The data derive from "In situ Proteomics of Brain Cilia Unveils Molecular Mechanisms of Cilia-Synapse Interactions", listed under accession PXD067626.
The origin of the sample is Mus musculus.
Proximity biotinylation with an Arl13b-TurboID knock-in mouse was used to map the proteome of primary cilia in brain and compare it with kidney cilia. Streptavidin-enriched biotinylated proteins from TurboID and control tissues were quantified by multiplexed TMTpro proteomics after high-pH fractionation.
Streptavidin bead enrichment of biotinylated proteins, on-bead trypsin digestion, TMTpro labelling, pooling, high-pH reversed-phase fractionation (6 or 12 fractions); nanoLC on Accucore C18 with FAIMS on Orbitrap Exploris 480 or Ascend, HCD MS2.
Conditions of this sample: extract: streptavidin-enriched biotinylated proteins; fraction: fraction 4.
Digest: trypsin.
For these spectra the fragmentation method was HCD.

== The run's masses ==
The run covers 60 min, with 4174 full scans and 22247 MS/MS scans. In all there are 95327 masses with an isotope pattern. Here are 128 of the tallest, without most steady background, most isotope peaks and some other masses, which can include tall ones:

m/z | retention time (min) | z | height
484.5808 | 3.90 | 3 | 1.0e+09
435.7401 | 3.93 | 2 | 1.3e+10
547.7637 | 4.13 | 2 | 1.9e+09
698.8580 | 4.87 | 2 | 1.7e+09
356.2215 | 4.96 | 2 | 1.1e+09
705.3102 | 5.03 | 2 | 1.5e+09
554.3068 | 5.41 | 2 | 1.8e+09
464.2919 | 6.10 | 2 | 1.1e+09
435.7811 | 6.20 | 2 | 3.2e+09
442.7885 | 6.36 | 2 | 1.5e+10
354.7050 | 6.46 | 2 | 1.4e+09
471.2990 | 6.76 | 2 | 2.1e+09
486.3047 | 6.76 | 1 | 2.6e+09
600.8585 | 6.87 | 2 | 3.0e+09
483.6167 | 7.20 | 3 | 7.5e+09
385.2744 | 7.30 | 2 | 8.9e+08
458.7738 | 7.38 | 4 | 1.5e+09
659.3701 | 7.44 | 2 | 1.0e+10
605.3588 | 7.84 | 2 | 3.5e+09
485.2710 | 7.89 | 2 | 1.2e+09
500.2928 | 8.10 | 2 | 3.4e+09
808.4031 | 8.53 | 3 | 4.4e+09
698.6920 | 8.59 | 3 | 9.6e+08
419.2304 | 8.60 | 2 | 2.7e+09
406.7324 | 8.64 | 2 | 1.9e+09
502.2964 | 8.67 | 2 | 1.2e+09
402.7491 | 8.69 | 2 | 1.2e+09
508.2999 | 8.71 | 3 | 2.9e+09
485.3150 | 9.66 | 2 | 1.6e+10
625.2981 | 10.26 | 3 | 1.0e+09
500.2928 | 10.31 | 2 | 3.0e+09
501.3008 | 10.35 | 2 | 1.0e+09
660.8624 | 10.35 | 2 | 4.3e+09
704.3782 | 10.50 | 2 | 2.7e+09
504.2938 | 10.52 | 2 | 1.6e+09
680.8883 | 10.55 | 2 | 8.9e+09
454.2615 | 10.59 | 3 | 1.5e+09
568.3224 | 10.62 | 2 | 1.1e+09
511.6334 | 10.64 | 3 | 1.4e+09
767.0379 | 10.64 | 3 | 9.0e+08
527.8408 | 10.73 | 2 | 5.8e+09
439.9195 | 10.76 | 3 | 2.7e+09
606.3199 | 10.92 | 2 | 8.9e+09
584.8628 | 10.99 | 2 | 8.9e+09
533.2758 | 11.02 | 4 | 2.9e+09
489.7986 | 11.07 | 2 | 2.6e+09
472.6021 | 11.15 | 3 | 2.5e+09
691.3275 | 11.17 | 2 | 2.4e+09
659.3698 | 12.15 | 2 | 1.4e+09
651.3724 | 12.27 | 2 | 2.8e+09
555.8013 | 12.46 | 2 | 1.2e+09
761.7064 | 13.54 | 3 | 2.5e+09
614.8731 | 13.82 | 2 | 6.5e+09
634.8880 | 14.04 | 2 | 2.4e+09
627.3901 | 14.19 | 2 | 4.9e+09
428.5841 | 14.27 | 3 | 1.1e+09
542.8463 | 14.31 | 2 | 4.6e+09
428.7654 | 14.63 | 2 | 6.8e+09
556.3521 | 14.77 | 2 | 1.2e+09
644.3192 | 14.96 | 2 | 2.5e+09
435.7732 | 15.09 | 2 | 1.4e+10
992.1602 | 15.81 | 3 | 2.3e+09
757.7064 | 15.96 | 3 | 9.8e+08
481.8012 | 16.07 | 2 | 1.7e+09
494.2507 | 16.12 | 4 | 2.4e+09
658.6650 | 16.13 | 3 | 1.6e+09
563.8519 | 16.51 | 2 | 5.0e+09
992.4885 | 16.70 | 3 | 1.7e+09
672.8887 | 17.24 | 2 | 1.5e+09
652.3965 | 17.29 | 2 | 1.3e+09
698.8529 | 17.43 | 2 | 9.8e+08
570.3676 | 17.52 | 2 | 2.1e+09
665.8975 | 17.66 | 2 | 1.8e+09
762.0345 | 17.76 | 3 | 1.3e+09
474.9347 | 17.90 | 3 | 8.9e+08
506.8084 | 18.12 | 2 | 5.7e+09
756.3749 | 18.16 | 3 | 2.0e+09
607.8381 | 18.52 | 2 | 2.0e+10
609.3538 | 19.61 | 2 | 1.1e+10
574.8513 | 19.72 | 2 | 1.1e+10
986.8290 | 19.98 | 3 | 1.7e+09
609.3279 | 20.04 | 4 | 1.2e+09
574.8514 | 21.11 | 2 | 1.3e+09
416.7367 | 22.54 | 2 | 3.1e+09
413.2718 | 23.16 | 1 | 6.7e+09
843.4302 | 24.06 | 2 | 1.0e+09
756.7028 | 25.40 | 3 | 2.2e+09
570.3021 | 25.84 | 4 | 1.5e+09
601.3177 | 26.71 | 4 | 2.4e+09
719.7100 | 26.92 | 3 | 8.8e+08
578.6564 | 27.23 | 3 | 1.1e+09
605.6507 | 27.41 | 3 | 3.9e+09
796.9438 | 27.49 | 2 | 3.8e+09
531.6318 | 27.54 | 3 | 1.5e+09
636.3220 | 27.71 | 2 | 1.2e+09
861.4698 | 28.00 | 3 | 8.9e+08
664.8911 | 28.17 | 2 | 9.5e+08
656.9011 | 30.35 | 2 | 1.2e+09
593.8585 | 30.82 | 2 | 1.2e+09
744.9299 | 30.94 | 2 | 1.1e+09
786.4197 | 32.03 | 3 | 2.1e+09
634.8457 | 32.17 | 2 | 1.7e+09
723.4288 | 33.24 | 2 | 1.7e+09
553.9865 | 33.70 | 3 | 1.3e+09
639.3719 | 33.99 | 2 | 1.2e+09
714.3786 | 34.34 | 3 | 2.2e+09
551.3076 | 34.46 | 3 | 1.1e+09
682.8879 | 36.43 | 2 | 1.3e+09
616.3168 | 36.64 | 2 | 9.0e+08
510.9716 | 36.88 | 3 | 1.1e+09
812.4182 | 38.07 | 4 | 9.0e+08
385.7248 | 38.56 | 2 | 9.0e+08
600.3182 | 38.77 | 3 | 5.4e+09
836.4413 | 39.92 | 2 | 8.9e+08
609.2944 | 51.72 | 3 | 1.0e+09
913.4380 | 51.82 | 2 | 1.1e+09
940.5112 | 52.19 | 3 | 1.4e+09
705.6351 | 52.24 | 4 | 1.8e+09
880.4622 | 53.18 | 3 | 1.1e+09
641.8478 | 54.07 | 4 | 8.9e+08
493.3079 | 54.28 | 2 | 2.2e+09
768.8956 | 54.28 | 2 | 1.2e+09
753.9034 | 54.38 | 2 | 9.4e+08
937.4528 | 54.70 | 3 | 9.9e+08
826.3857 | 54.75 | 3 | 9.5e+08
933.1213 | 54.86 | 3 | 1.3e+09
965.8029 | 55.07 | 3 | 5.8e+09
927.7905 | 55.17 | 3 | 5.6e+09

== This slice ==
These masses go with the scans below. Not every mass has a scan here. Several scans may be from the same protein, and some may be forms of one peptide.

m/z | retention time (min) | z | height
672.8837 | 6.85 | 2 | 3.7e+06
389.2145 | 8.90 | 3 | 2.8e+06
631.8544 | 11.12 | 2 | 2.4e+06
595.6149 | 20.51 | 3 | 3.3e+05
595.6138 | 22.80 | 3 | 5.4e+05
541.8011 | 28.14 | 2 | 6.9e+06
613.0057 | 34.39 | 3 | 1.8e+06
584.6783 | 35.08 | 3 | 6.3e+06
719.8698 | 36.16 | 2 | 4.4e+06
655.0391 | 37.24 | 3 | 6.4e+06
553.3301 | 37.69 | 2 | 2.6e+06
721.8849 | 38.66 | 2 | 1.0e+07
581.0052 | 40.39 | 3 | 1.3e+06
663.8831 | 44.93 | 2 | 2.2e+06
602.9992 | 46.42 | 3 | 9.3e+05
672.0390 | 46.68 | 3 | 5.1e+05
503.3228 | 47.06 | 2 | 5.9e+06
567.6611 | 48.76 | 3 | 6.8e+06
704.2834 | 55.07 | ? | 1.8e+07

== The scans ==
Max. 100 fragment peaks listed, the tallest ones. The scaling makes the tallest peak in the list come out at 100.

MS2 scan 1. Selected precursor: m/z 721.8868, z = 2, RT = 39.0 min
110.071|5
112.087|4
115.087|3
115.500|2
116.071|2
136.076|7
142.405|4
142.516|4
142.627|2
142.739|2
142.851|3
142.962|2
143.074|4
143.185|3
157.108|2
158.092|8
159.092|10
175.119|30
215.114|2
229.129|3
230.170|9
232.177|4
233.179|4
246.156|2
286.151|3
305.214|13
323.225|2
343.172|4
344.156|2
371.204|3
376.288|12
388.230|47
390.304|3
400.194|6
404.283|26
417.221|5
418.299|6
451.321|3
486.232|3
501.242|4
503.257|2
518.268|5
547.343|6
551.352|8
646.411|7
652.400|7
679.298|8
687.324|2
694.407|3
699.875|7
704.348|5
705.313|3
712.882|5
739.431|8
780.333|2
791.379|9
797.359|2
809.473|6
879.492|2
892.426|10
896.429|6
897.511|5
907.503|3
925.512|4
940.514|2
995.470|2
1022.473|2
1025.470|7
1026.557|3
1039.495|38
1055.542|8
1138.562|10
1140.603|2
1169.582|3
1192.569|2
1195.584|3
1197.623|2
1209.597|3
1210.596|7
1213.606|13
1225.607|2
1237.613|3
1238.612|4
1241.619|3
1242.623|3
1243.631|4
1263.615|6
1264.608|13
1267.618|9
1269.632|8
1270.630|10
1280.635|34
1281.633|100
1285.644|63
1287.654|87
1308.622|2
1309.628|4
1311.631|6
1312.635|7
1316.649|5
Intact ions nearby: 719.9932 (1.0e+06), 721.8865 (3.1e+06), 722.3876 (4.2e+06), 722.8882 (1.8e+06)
Sequence: [TMTpro]-IEVYMDGGVR (confidence 99%)
Protein: 2-Hydroxyacid oxidase 2 (Hao2, Q9NYQ2)
What each peak is: 112.09 [immonium R-NH3], 136.08 [immonium Y], 157.11 [y1-H2O], 158.09 [y1-NH3], 175.12 [y1], 305.21 [tag ion], 371.20 [y4-NH3], 388.23 [y4], 390.30 [a1], 418.30 [b1], 486.23 [y5-NH3], 503.26 [y5], 547.34 [b2], 646.41 [b3], 712.88 [parent-H2O(2+)], 780.33 [y7-NH3], 797.36 [y7], 809.47 [b4], 896.43 [y8], 940.51 [b5], 1025.47 [y9], 1055.54 [b6], 1169.58 [b8]

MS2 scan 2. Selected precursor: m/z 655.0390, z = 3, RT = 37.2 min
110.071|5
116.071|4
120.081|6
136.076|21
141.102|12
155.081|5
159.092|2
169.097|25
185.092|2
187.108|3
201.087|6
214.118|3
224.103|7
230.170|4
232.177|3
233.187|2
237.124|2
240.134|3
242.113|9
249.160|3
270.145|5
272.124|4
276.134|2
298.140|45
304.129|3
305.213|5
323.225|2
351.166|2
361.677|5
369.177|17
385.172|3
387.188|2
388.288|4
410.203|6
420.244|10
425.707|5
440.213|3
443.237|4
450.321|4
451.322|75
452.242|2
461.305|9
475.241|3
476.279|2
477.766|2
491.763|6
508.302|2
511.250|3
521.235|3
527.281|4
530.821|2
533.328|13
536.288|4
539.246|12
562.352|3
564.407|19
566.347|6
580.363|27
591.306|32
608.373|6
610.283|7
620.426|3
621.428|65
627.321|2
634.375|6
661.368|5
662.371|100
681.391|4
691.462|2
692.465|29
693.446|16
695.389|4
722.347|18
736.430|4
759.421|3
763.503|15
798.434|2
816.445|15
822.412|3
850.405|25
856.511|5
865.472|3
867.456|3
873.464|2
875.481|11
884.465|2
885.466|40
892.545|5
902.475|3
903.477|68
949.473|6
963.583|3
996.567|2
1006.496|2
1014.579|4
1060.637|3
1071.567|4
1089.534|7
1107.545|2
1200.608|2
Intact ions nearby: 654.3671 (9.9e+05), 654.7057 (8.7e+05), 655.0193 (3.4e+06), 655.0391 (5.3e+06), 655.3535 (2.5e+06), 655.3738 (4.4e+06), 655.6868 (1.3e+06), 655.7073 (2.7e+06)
Sequence: [TMTpro]-DIEPGSPAEAAGLK[TMTpro] (confidence 99%)
Protein: Na(+)/H(+) exchange regulatory cofactor NHE-RF3 (Pdzk1, Q9JIL4)
What each peak is: 141.10 [internal PA-CO], 155.08 [internal PG], 169.10 [internal PA], 185.09 [internal SP], 201.09 [internal AE], 224.10 [internal PGS-H2O], 242.11 [internal PGS], 272.12 [internal AEA], 298.14 [internal PAE], 305.21 [tag ion], 369.18 [internal PAEA], 385.17 [internal SPAE], 410.20 [internal PGSPA], 420.24 [b1], 440.21 [internal PAEAA], 451.32 [y1], 530.82 [y8(2+)], 533.33 [b2], 539.25 [internal PGSPAE], 564.41 [y2], 621.43 [y3], 634.38 [a3], 662.37 [b3], 692.47 [y4], 759.42 [b4], 763.50 [y5], 798.43 [b5-H2O], 816.45 [b5], 875.48 [a6], 885.47 [b6-H2O], 892.55 [y6], 903.48 [b6], 963.58 [y7], 1060.64 [y8], 1071.57 [b8], 1200.61 [b9]

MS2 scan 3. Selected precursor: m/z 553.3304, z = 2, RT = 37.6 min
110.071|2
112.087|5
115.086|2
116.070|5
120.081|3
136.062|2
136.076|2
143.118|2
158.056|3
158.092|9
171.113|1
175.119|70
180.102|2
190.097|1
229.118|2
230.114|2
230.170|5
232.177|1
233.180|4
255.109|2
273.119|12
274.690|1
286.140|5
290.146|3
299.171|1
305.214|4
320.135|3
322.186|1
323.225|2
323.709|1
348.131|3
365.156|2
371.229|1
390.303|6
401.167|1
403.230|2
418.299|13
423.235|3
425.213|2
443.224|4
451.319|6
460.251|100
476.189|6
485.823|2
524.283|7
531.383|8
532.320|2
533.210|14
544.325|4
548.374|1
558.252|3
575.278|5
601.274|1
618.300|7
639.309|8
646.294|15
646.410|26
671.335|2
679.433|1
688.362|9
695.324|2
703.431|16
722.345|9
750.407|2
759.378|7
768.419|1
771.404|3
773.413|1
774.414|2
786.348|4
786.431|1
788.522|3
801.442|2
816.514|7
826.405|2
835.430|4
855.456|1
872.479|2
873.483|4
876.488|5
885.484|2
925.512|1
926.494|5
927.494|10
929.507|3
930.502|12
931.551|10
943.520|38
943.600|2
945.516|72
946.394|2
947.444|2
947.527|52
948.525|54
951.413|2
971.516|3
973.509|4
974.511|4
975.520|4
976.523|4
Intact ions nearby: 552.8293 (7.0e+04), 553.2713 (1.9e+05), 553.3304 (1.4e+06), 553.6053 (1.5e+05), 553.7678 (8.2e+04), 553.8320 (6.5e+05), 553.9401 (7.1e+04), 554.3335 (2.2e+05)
Sequence: [TMTpro]-ILDGLDR (confidence 99%)
Protein: Aldo-keto reductase family 1 member C18 (Akr1c18, Q8K023)
What each peak is: 112.09 [immonium R-NH3], 158.09 [y1-NH3], 175.12 [y1], 273.12 [y2-NH3], 286.14 [internal LDG], 290.15 [y2], 305.21 [tag ion], 390.30 [a1], 401.17 [internal DGLD], 403.23 [y3], 418.30 [b1], 443.22 [y4-NH3], 460.25 [y4], 531.38 [b2], 544.33 [parent-H2O(2+)], 558.25 [y5-NH3], 575.28 [y5], 646.41 [b3], 671.34 [y6-NH3], 688.36 [y6], 703.43 [b4], 788.52 [a5], 816.51 [b5]

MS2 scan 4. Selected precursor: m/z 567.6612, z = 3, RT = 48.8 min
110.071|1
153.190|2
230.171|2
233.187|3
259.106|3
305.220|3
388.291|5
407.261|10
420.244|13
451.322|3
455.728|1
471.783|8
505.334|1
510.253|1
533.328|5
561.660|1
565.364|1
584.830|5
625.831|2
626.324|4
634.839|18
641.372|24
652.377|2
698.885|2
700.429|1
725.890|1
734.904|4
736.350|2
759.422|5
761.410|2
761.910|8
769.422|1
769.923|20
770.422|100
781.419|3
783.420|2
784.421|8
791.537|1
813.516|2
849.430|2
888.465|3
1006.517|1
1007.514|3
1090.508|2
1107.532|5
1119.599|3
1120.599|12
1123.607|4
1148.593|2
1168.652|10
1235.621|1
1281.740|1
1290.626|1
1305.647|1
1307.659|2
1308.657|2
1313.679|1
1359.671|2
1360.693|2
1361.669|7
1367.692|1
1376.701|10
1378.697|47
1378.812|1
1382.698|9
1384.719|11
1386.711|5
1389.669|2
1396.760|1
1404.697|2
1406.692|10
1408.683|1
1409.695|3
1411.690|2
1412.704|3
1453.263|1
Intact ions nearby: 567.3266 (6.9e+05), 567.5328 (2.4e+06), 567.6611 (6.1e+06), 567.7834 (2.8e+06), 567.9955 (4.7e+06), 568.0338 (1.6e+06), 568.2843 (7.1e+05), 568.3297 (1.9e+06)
Sequence: unassigned

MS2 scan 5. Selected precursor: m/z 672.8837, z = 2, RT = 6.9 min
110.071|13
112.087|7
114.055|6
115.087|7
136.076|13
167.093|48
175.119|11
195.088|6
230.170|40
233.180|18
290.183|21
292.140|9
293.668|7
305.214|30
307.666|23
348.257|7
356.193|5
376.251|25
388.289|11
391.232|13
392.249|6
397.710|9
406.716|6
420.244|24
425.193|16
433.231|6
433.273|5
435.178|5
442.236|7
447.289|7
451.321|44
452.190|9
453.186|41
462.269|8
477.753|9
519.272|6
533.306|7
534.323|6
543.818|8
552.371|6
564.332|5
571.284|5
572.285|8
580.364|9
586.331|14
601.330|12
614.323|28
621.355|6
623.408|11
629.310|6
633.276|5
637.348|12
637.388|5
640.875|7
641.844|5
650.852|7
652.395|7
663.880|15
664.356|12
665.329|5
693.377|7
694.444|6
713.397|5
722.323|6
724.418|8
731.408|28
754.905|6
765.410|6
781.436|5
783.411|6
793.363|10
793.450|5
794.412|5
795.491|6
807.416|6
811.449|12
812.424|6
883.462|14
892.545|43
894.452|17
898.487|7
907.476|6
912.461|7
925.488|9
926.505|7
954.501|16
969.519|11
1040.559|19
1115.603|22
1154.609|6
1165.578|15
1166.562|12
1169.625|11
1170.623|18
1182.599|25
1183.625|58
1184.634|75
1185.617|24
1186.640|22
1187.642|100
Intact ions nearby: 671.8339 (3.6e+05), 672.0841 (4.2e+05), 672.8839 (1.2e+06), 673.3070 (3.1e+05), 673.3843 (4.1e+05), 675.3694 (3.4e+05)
Sequence: [TMTpro]-AASSSGEK[TMTpro] (confidence 90%)
Protein: Mediator of RNA polymerase II transcription subunit 4 (Med4, Q9CQA5)
What each peak is: 305.21 [tag ion], 348.26 [a1], 376.25 [b1], 397.71 [y5-NH3(2+)], 447.29 [b2], 451.32 [y1], 534.32 [b3], 580.36 [y2], 621.36 [b4], 637.39 [y3], 663.88 [parent-H2O(2+)], 724.42 [y4], 765.41 [b6], 811.45 [y5], 894.45 [b7], 898.49 [y6], 969.52 [y7]

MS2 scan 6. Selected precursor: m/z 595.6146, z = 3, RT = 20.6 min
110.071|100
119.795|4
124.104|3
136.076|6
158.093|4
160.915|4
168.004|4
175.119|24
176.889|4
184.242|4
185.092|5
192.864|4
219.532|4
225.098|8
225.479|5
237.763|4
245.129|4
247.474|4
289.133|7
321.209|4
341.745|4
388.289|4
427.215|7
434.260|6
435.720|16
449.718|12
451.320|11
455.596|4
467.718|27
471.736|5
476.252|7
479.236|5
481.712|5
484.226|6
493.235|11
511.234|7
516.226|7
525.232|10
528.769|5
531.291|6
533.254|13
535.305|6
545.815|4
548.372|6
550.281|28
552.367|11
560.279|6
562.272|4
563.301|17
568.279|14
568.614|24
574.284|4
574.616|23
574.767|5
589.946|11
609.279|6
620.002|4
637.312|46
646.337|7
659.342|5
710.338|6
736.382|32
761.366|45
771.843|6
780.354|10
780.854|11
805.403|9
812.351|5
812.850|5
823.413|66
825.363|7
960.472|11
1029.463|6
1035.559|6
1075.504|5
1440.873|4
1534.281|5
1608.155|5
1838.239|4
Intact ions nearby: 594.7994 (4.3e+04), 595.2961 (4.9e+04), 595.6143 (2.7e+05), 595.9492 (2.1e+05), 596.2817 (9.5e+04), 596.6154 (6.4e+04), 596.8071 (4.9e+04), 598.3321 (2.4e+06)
Sequence: [TMTpro]-EEM[Oxidation]DHSVSPFMR (confidence 99%)
Protein: Sulfotransferase 1 family member D1 (Sult1d1, Q3UZZ6)
What each peak is: 110.07 [immonium H], 158.09 [y1-NH3], 175.12 [y1], 185.09 [internal SP], 225.10 [internal HS], 245.13 [internal PF], 289.13 [y2-NH3], 434.26 [b1], 471.74 [y8-H2O(2+)], 481.71 [b5(2+)], 516.23 [b6-H2O(2+)], 525.23 [b6(2+)], 533.25 [y4-NH3], 535.31 [a2], 550.28 [y4], 563.30 [b2], 574.28 [parent-CH4SO(3+)], 574.77 [b7(2+)], 589.95 [parent-NH3(3+)], 609.28 [b8-H2O(2+)], 637.31 [y5], 646.34 [b3-CH4SO], 710.34 [b3], 736.38 [y6], 761.37 [b4-CH4SO], 805.40 [y7-H2O], 823.41 [y7], 825.36 [b4], 960.47 [y8], 1075.50 [y9]

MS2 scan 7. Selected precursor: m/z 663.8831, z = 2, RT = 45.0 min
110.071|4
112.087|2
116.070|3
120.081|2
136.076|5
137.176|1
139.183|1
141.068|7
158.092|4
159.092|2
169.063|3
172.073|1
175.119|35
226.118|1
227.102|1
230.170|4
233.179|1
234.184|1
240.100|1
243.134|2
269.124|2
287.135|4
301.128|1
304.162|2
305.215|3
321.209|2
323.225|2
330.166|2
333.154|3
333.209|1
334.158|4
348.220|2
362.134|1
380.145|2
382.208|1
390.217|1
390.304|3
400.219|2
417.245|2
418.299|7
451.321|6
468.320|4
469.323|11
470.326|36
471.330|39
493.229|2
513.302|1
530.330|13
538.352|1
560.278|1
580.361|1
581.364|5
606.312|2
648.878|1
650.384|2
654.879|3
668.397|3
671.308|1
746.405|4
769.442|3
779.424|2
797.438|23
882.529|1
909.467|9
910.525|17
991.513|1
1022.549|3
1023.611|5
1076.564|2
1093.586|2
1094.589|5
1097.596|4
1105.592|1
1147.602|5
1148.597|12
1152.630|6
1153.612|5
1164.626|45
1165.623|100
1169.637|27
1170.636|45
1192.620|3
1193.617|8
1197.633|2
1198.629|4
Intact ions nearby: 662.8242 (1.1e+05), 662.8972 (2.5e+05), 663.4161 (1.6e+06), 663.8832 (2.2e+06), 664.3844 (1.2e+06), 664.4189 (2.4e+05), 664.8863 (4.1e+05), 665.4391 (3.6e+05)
Sequence: [TMTpro]-LYSELLER (confidence 99%)
Protein: Peptide chain release factor 1, mitochondrial (Mtrf1, Q8K126)
What each peak is: 112.09 [immonium R-NH3], 136.08 [immonium Y], 158.09 [y1-NH3], 175.12 [y1], 287.14 [y2-NH3], 304.16 [y2], 305.22 [tag ion], 330.17 [internal SEL], 362.13 [internal YSE-H2O], 380.15 [internal YSE], 390.30 [a1], 400.22 [y3-NH3], 417.25 [y3], 418.30 [b1], 493.23 [internal YSEL], 513.30 [y4-NH3], 530.33 [y4], 581.36 [b2], 650.38 [b3-H2O], 654.88 [parent-H2O(2+)], 668.40 [b3], 746.41 [y6], 769.44 [a4], 779.42 [b4-H2O], 797.44 [b4], 882.53 [a5], 909.47 [y7], 910.53 [b5], 1023.61 [b6]

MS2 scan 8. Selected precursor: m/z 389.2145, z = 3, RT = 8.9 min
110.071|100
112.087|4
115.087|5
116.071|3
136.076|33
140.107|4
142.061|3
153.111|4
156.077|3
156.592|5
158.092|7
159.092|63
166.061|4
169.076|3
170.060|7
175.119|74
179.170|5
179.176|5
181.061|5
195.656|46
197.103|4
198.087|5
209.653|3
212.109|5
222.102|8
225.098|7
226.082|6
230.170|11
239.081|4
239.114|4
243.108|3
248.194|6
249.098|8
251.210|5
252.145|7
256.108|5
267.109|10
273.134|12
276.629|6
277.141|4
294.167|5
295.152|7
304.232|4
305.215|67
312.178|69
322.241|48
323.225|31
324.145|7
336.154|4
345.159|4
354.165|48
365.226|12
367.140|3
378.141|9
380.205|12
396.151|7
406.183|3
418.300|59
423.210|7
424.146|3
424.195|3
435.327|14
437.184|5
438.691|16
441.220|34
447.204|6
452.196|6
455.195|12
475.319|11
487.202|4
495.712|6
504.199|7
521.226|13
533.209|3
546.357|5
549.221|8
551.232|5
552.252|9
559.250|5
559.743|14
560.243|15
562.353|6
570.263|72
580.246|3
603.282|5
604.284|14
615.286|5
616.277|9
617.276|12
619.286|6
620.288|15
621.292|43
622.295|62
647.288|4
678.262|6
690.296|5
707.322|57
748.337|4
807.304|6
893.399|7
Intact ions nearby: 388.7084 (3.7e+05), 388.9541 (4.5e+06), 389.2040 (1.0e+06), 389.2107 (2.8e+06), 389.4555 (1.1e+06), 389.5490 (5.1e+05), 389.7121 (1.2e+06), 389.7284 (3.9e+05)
Sequence: [TMTpro]-LGSYEHR (confidence 98%)
Protein: Inter-alpha-trypsin inhibitor heavy chain H2 (Fragments) (ITIH2, P56651, Bos taurus), a common contaminant
What each peak is: 110.07 [immonium H], 112.09 [immonium R-NH3], 136.08 [immonium Y], 156.59 [y2(2+)], 158.09 [y1-NH3], 175.12 [y1], 212.11 [y3-H2O(2+)], 294.17 [y2-H2O], 295.15 [y2-NH3], 305.22 [tag ion], 312.18 [y2], 418.30 [b1], 423.21 [y3-H2O], 424.20 [y3-NH3], 441.22 [y3], 475.32 [b2], 562.35 [b3], 604.28 [y4], 748.34 [y6]

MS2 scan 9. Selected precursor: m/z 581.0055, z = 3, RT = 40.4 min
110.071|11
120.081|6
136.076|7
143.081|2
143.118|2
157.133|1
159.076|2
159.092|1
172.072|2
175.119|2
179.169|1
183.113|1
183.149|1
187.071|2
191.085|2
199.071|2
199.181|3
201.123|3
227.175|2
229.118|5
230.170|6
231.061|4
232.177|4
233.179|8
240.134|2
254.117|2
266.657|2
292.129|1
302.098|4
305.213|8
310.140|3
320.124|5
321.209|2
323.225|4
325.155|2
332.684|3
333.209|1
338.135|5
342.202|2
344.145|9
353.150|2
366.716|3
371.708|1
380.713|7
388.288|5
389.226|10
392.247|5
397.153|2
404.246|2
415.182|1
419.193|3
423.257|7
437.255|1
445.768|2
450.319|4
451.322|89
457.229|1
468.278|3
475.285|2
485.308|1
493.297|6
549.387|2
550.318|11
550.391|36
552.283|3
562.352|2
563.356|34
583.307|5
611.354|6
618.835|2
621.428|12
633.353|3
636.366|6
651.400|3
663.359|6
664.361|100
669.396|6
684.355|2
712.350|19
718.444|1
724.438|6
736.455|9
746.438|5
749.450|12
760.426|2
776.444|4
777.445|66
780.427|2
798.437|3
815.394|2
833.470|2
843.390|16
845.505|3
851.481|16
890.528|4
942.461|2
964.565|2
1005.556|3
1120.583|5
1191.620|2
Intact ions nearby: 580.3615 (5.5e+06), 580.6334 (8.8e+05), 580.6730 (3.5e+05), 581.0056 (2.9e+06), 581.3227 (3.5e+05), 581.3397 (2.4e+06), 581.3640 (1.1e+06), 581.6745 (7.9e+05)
Sequence: [TMTpro]-STGNLLDDAVK[TMTpro] (confidence 99%)
Protein: Growth arrest-specific protein 2 (Gas2, P11862)
What each peak is: 159.08 [internal TG], 172.07 [internal GN], 187.07 [internal DA], 199.18 [internal LL-CO], 201.12 [internal LD-CO], 227.18 [internal LL], 229.12 [internal LD], 231.06 [internal DD], 302.10 [internal DDA], 305.21 [tag ion], 342.20 [internal LLD], 344.15 [internal LDD], 392.25 [b1], 415.18 [internal LDDA], 451.32 [y1], 457.23 [internal LLDD], 475.29 [b2-H2O], 493.30 [b2], 550.32 [b3], 550.39 [y2], 621.43 [y3], 636.37 [a4], 664.36 [b4], 718.44 [y4-H2O], 736.46 [y4], 749.45 [a5], 760.43 [b5-NH3], 777.45 [b5], 833.47 [y5-H2O], 851.48 [y5], 890.53 [b6], 964.57 [y6], 1005.56 [b7], 1120.58 [b8], 1191.62 [b9]

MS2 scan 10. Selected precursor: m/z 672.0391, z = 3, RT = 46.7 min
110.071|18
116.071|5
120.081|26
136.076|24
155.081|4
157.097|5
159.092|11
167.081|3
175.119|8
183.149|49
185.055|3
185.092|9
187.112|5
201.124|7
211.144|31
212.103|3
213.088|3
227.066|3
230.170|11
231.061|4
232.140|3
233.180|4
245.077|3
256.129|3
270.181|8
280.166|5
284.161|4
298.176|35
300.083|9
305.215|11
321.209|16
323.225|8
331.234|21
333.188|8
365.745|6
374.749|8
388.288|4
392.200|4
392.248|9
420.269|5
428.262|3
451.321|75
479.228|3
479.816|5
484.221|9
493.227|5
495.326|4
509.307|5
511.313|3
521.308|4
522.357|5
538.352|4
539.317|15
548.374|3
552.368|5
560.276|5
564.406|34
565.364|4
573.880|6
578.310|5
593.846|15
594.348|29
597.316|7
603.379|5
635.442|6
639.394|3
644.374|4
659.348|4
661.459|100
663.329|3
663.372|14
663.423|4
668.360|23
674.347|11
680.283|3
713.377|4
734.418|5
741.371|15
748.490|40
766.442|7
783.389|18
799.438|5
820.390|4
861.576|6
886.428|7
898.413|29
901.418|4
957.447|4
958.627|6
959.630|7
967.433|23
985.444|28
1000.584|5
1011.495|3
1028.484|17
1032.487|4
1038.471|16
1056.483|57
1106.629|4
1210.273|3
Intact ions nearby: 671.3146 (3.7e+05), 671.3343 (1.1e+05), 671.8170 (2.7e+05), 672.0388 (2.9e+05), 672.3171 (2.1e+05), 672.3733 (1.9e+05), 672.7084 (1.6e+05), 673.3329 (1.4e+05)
Sequence: [TMTpro]-SFEDDSAPLSPLK[TMTpro] (confidence 99%)
Protein: Gamma-adducin (Add3, Q9QYB5)
What each peak is: 120.08 [immonium F], 157.10 [internal SP-CO], 167.08 [internal SP-H2O], 183.15 [internal PL-CO], 185.09 [internal SP], 201.12 [internal LS], 211.14 [internal PL], 227.07 [internal ED-H2O], 231.06 [internal DD], 245.08 [internal ED], 256.13 [internal SAP], 280.17 [internal PLS-H2O], 298.18 [internal PLS], 305.22 [tag ion], 331.23 [y3(2+)], 365.75 [y4-H2O(2+)], 374.75 [y4(2+)], 392.25 [b1], 451.32 [y1], 479.82 [y6(2+)], 521.31 [b2-H2O], 539.32 [b2], 564.41 [y2], 661.46 [y3], 668.36 [b3], 748.49 [y4], 783.39 [b4], 861.58 [y5], 898.41 [b5], 957.45 [a6], 958.63 [y6], 959.63 [y6 M+1], 967.43 [b6-H2O], 985.44 [b6], 1028.48 [a7], 1038.47 [b7-H2O], 1056.48 [b7]

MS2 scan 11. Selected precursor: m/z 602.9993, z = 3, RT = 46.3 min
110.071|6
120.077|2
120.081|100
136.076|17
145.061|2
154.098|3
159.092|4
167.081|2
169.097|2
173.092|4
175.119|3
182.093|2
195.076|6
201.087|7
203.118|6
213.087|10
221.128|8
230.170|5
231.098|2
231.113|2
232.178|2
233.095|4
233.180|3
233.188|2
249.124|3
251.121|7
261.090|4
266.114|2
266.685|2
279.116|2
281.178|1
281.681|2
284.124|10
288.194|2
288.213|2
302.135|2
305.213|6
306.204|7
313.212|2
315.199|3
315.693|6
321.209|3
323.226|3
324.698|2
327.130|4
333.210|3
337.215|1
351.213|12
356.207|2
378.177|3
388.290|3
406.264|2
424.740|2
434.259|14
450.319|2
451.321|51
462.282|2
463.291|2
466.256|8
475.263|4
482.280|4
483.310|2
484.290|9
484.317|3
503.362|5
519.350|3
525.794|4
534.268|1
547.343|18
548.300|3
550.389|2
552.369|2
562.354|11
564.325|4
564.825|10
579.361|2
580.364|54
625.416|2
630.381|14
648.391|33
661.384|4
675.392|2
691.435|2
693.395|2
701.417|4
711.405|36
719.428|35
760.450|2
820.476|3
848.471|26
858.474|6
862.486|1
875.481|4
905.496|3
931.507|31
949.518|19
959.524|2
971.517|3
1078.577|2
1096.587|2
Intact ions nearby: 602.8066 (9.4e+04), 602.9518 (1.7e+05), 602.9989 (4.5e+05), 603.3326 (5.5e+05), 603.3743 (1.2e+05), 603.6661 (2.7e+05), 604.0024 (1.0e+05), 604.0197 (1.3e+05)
Sequence: [TMTpro]-EITAETFMEK[TMTpro] (confidence 99%)
Protein: Growth arrest-specific protein 2 (Gas2, P11862)
What each peak is: 120.08 [immonium F], 173.09 [internal TA], 201.09 [internal AE], 213.09 [internal ET-H2O], 221.13 [internal TF-CO], 231.10 [internal ET], 231.11 [internal TF-H2O], 233.10 [internal ME-CO], 249.12 [internal TF], 251.12 [internal FM-CO], 261.09 [internal ME], 279.12 [internal FM], 281.68 [y2-H2O(2+)], 284.12 [internal TAE-H2O], 302.14 [internal TAE], 305.21 [tag ion], 356.21 [y3(2+)], 406.26 [a1], 434.26 [b1], 451.32 [y1], 519.35 [a2], 547.34 [b2], 562.35 [y2-H2O], 580.36 [y2], 630.38 [b3-H2O], 648.39 [b3], 691.44 [a4], 693.40 [y3-H2O], 701.42 [b4-H2O], 711.41 [y3], 719.43 [b4], 820.48 [a5], 848.47 [b5], 858.47 [y4], 931.51 [b6-H2O], 949.52 [b6], 959.52 [y5], 1078.58 [b7-H2O], 1096.59 [b7]

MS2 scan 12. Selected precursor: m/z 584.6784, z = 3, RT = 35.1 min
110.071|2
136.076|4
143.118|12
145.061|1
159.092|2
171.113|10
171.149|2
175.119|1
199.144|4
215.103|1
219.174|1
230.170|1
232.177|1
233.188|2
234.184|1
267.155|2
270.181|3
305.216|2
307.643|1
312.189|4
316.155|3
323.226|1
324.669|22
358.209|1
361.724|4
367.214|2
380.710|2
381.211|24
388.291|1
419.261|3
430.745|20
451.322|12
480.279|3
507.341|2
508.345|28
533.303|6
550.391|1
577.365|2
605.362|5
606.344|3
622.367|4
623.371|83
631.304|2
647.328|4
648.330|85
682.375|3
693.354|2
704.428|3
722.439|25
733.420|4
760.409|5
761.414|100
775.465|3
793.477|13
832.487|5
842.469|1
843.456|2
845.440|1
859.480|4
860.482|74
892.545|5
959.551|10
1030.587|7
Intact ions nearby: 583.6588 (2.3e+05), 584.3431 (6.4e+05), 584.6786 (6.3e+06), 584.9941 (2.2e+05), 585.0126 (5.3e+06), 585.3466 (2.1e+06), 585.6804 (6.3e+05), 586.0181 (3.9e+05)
Sequence: [TMTpro]-NNDLVVAVN[Deamidated]GK[TMTpro] (confidence 99%)
Protein: Na(+)/H(+) exchange regulatory cofactor NHE-RF3 (Pdzk1, Q9JIL4)
What each peak is: 143.12 [internal VA-CO], 171.11 [internal VA], 171.15 [internal VV-CO], 199.14 [internal VV], 215.10 [internal VN[Deamidated]], 270.18 [internal VVA], 305.22 [tag ion], 312.19 [y3(2+)], 361.72 [y4(2+)], 419.26 [b1], 451.32 [y1], 508.35 [y2], 533.30 [b2], 605.36 [y3-H2O], 606.34 [y3-NH3], 623.37 [y3], 631.30 [b3-NH3], 648.33 [b3], 704.43 [y4-H2O], 722.44 [y4], 733.42 [a4], 761.41 [b4], 793.48 [y5], 832.49 [a5], 842.47 [b5-H2O], 843.46 [b5-NH3], 860.48 [b5], 892.55 [y6], 959.55 [b6], 1030.59 [b7]

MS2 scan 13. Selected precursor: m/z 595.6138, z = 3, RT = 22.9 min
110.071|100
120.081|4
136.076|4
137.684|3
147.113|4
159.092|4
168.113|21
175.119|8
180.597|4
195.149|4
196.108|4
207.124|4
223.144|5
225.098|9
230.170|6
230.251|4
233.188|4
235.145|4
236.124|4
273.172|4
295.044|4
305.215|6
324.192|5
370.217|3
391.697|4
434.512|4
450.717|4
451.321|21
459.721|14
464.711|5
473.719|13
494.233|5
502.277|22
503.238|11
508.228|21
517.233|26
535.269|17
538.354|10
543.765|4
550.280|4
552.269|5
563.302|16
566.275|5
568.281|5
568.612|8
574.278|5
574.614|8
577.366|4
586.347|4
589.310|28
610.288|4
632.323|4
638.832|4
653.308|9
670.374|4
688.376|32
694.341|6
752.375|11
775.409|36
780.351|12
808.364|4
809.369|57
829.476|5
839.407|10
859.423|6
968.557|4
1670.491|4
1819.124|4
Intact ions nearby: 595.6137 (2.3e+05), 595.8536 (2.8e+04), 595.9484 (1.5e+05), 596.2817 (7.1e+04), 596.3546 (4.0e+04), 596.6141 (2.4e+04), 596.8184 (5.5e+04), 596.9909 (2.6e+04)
Sequence: [TMTpro]-EEMDHSVSPFM[Oxidation]R (confidence 99%)
Protein: Sulfotransferase 1 family member D1 (Sult1d1, Q3UZZ6)
What each peak is: 110.07 [immonium H], 120.08 [immonium F], 175.12 [y1], 225.10 [internal HS], 305.22 [tag ion], 464.71 [b5-H2O(2+)], 473.72 [b5(2+)], 502.28 [y4-CH4SO], 508.23 [b6-H2O(2+)], 517.23 [b6(2+)], 563.30 [b2], 566.28 [y4], 574.28 [parent-CH4SO(3+)], 574.61 [parent-CH4SO(3+) M+1], 589.31 [y5-CH4SO], 610.29 [b8(2+)], 653.31 [y5], 688.38 [y6-CH4SO], 694.34 [b3], 752.38 [y6], 775.41 [y7-CH4SO], 809.37 [b4], 839.41 [y7]

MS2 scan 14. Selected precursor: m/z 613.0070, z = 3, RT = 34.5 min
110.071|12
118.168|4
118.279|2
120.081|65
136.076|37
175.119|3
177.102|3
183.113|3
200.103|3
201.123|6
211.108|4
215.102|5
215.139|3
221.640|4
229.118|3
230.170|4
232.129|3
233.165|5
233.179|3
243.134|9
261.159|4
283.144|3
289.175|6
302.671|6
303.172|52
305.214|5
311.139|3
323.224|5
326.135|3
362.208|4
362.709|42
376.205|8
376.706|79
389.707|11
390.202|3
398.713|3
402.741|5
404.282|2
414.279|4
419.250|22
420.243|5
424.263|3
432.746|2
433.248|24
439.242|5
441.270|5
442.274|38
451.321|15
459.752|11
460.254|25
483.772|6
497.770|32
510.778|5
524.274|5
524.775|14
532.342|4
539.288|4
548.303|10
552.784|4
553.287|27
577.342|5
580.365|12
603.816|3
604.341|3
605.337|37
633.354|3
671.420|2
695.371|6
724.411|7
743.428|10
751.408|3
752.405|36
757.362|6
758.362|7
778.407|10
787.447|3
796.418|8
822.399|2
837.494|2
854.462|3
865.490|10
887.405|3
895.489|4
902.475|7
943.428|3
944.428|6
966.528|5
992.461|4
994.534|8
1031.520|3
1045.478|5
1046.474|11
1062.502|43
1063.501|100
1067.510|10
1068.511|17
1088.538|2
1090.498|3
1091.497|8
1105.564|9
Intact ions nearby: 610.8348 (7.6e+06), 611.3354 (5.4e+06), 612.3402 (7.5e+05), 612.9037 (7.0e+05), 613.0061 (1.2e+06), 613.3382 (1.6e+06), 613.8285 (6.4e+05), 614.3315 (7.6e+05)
Sequence: [TMTpro]-N[Deamidated]QFTVAQYEK[TMTpro] (confidence 80%) / [TMTpro]-NQ[Deamidated]FTVAQYEK[TMTpro] (confidence 10%)
These differ only in where the modification sits.
Protein: Sulfotransferase 1 family member D1 (Sult1d1, Q3UZZ6)
What each peak is (best match): 120.08 [immonium F], 136.08 [immonium Y], 305.21 [tag ion], 420.24 [b1], 451.32 [y1], 548.30 [b2], 580.37 [y2], 695.37 [b3], 743.43 [y3], 778.41 [b4-H2O], 796.42 [b4], 854.46 [y4-NH3], 895.49 [b5], 966.53 [b6]

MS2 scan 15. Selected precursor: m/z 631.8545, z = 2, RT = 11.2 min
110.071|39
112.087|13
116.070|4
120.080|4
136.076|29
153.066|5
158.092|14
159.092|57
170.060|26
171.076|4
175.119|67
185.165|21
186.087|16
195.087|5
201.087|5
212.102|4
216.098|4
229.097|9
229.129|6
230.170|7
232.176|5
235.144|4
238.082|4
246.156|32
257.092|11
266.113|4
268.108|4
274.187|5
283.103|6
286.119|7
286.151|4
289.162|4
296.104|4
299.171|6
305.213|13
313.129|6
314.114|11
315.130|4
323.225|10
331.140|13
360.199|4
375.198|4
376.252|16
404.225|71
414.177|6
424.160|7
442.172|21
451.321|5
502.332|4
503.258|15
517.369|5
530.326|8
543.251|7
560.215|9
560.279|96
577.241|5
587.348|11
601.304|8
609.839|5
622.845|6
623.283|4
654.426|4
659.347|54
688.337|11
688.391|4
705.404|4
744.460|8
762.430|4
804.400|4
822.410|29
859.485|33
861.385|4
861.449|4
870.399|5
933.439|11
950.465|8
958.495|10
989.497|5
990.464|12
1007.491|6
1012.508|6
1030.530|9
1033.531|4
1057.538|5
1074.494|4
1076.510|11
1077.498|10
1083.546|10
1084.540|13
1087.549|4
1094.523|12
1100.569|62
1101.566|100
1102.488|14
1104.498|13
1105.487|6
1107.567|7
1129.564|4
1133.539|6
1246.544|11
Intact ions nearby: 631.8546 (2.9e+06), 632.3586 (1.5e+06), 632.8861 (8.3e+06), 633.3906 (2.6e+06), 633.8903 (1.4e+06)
Sequence: [TMTpro]-PQTLDTQR (confidence 95%)
Protein: Choline dehydrogenase, mitochondrial (Chdh, Q8BJ64)
What each peak is: 112.09 [immonium R-NH3], 158.09 [y1-NH3], 175.12 [y1], 286.15 [y2-NH3], 305.21 [tag ion], 404.23 [y3], 502.33 [a2], 530.33 [b2], 622.85 [parent-H2O(2+)], 744.46 [b4], 859.49 [b5], 861.45 [y7]

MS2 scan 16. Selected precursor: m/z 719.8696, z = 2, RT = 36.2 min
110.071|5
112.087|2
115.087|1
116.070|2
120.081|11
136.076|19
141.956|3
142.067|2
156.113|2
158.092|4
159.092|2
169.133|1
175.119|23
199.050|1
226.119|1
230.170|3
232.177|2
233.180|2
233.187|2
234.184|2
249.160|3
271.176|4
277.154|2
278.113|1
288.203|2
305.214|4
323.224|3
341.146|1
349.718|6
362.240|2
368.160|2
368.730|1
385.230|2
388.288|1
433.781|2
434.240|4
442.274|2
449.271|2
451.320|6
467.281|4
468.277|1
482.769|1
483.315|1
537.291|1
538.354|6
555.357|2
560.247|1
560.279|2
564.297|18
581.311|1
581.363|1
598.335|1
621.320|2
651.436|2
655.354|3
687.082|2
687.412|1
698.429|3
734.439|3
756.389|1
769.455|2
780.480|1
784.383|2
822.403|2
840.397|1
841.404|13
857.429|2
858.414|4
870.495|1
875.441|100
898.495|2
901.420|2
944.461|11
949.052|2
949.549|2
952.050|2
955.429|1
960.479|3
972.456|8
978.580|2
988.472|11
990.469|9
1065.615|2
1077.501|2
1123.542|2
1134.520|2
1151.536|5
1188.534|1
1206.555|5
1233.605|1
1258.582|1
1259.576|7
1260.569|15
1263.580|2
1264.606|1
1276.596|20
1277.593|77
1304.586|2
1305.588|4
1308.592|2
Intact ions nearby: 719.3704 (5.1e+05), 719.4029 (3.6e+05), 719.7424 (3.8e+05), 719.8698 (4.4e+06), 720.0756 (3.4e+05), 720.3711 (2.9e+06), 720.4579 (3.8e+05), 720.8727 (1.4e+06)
Sequence: [TMTpro]-GSN[Deamidated]GYGFYLR (confidence 99%)
Protein: Na(+)/H(+) exchange regulatory cofactor NHE-RF3 (Pdzk1, Q9JIL4)
What each peak is: 112.09 [immonium R-NH3], 120.08 [immonium F], 136.08 [immonium Y], 158.09 [y1-NH3], 175.12 [y1], 249.16 [internal YL-CO], 271.18 [y2-NH3], 277.15 [internal YL], 278.11 [internal GYG], 288.20 [y2], 305.21 [tag ion], 362.24 [b1], 368.16 [internal YGF], 434.24 [y3-NH3], 449.27 [b2], 564.30 [b3], 581.31 [y4-NH3], 598.34 [y4], 621.32 [b4], 655.35 [y5], 756.39 [a5], 784.38 [b5], 841.40 [b6], 858.41 [y7-NH3], 875.44 [y7], 960.48 [a7], 988.47 [b7], 990.47 [y8], 1077.50 [y9], 1123.54 [a8], 1134.52 [b8-NH3], 1151.54 [b8], 1264.61 [b9]

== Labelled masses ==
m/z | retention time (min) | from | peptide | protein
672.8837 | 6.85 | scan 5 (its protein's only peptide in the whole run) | [TMTpro]-AASSSGEK[TMTpro] | Med4 (rests on one peptide)
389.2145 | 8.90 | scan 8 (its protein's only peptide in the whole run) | [TMTpro]-LGSYEHR | ITIH2 of Bos taurus, a contaminant (rests on one peptide)
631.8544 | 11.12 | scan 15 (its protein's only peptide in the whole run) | [TMTpro]-PQTLDTQR | Chdh (rests on one peptide)
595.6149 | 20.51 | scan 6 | [TMTpro]-EEM[Oxidation]DHSVSPFMR | Sult1d1
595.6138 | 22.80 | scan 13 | [TMTpro]-EEMDHSVSPFM[Oxidation]R | Sult1d1
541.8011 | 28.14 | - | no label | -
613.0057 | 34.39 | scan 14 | [TMTpro]-N[Deamidated]QFTVAQYEK[TMTpro] (site uncertain) | Sult1d1
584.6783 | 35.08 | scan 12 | [TMTpro]-NNDLVVAVN[Deamidated]GK[TMTpro] | Pdzk1
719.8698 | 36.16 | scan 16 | [TMTpro]-GSN[Deamidated]GYGFYLR | Pdzk1
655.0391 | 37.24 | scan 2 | [TMTpro]-DIEPGSPAEAAGLK[TMTpro] | Pdzk1
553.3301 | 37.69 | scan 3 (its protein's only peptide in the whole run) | [TMTpro]-ILDGLDR | Akr1c18 (rests on one peptide)
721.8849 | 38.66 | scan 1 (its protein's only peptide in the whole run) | [TMTpro]-IEVYMDGGVR | Hao2 (rests on one peptide)
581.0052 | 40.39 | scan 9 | [TMTpro]-STGNLLDDAVK[TMTpro] | Gas2
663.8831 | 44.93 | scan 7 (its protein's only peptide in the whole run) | [TMTpro]-LYSELLER | Mtrf1 (rests on one peptide)
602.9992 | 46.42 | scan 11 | [TMTpro]-EITAETFMEK[TMTpro] | Gas2
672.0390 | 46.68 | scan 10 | [TMTpro]-SFEDDSAPLSPLK[TMTpro] | Add3
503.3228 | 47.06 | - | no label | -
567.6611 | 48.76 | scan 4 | no label | -
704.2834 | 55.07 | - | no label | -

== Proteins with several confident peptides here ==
- Scans 2, 12 and 16: 3 peptides of Na(+)/H(+) exchange regulatory cofactor NHE-RF3 (Pdzk1, Q9JIL4). These scans cover residues 249-258 and 270-294 of its 519 residues.
- Scans 6, 13 and 14: 2 peptides of Sulfotransferase 1 family member D1 (Sult1d1, Q3UZZ6). These scans cover residues 246-257 and 266-275 of its 295 residues.
- Scans 9 and 11: 2 peptides of Growth arrest-specific protein 2 (Gas2, P11862). These scans cover residues 52-61 and 198-208 of its 314 residues.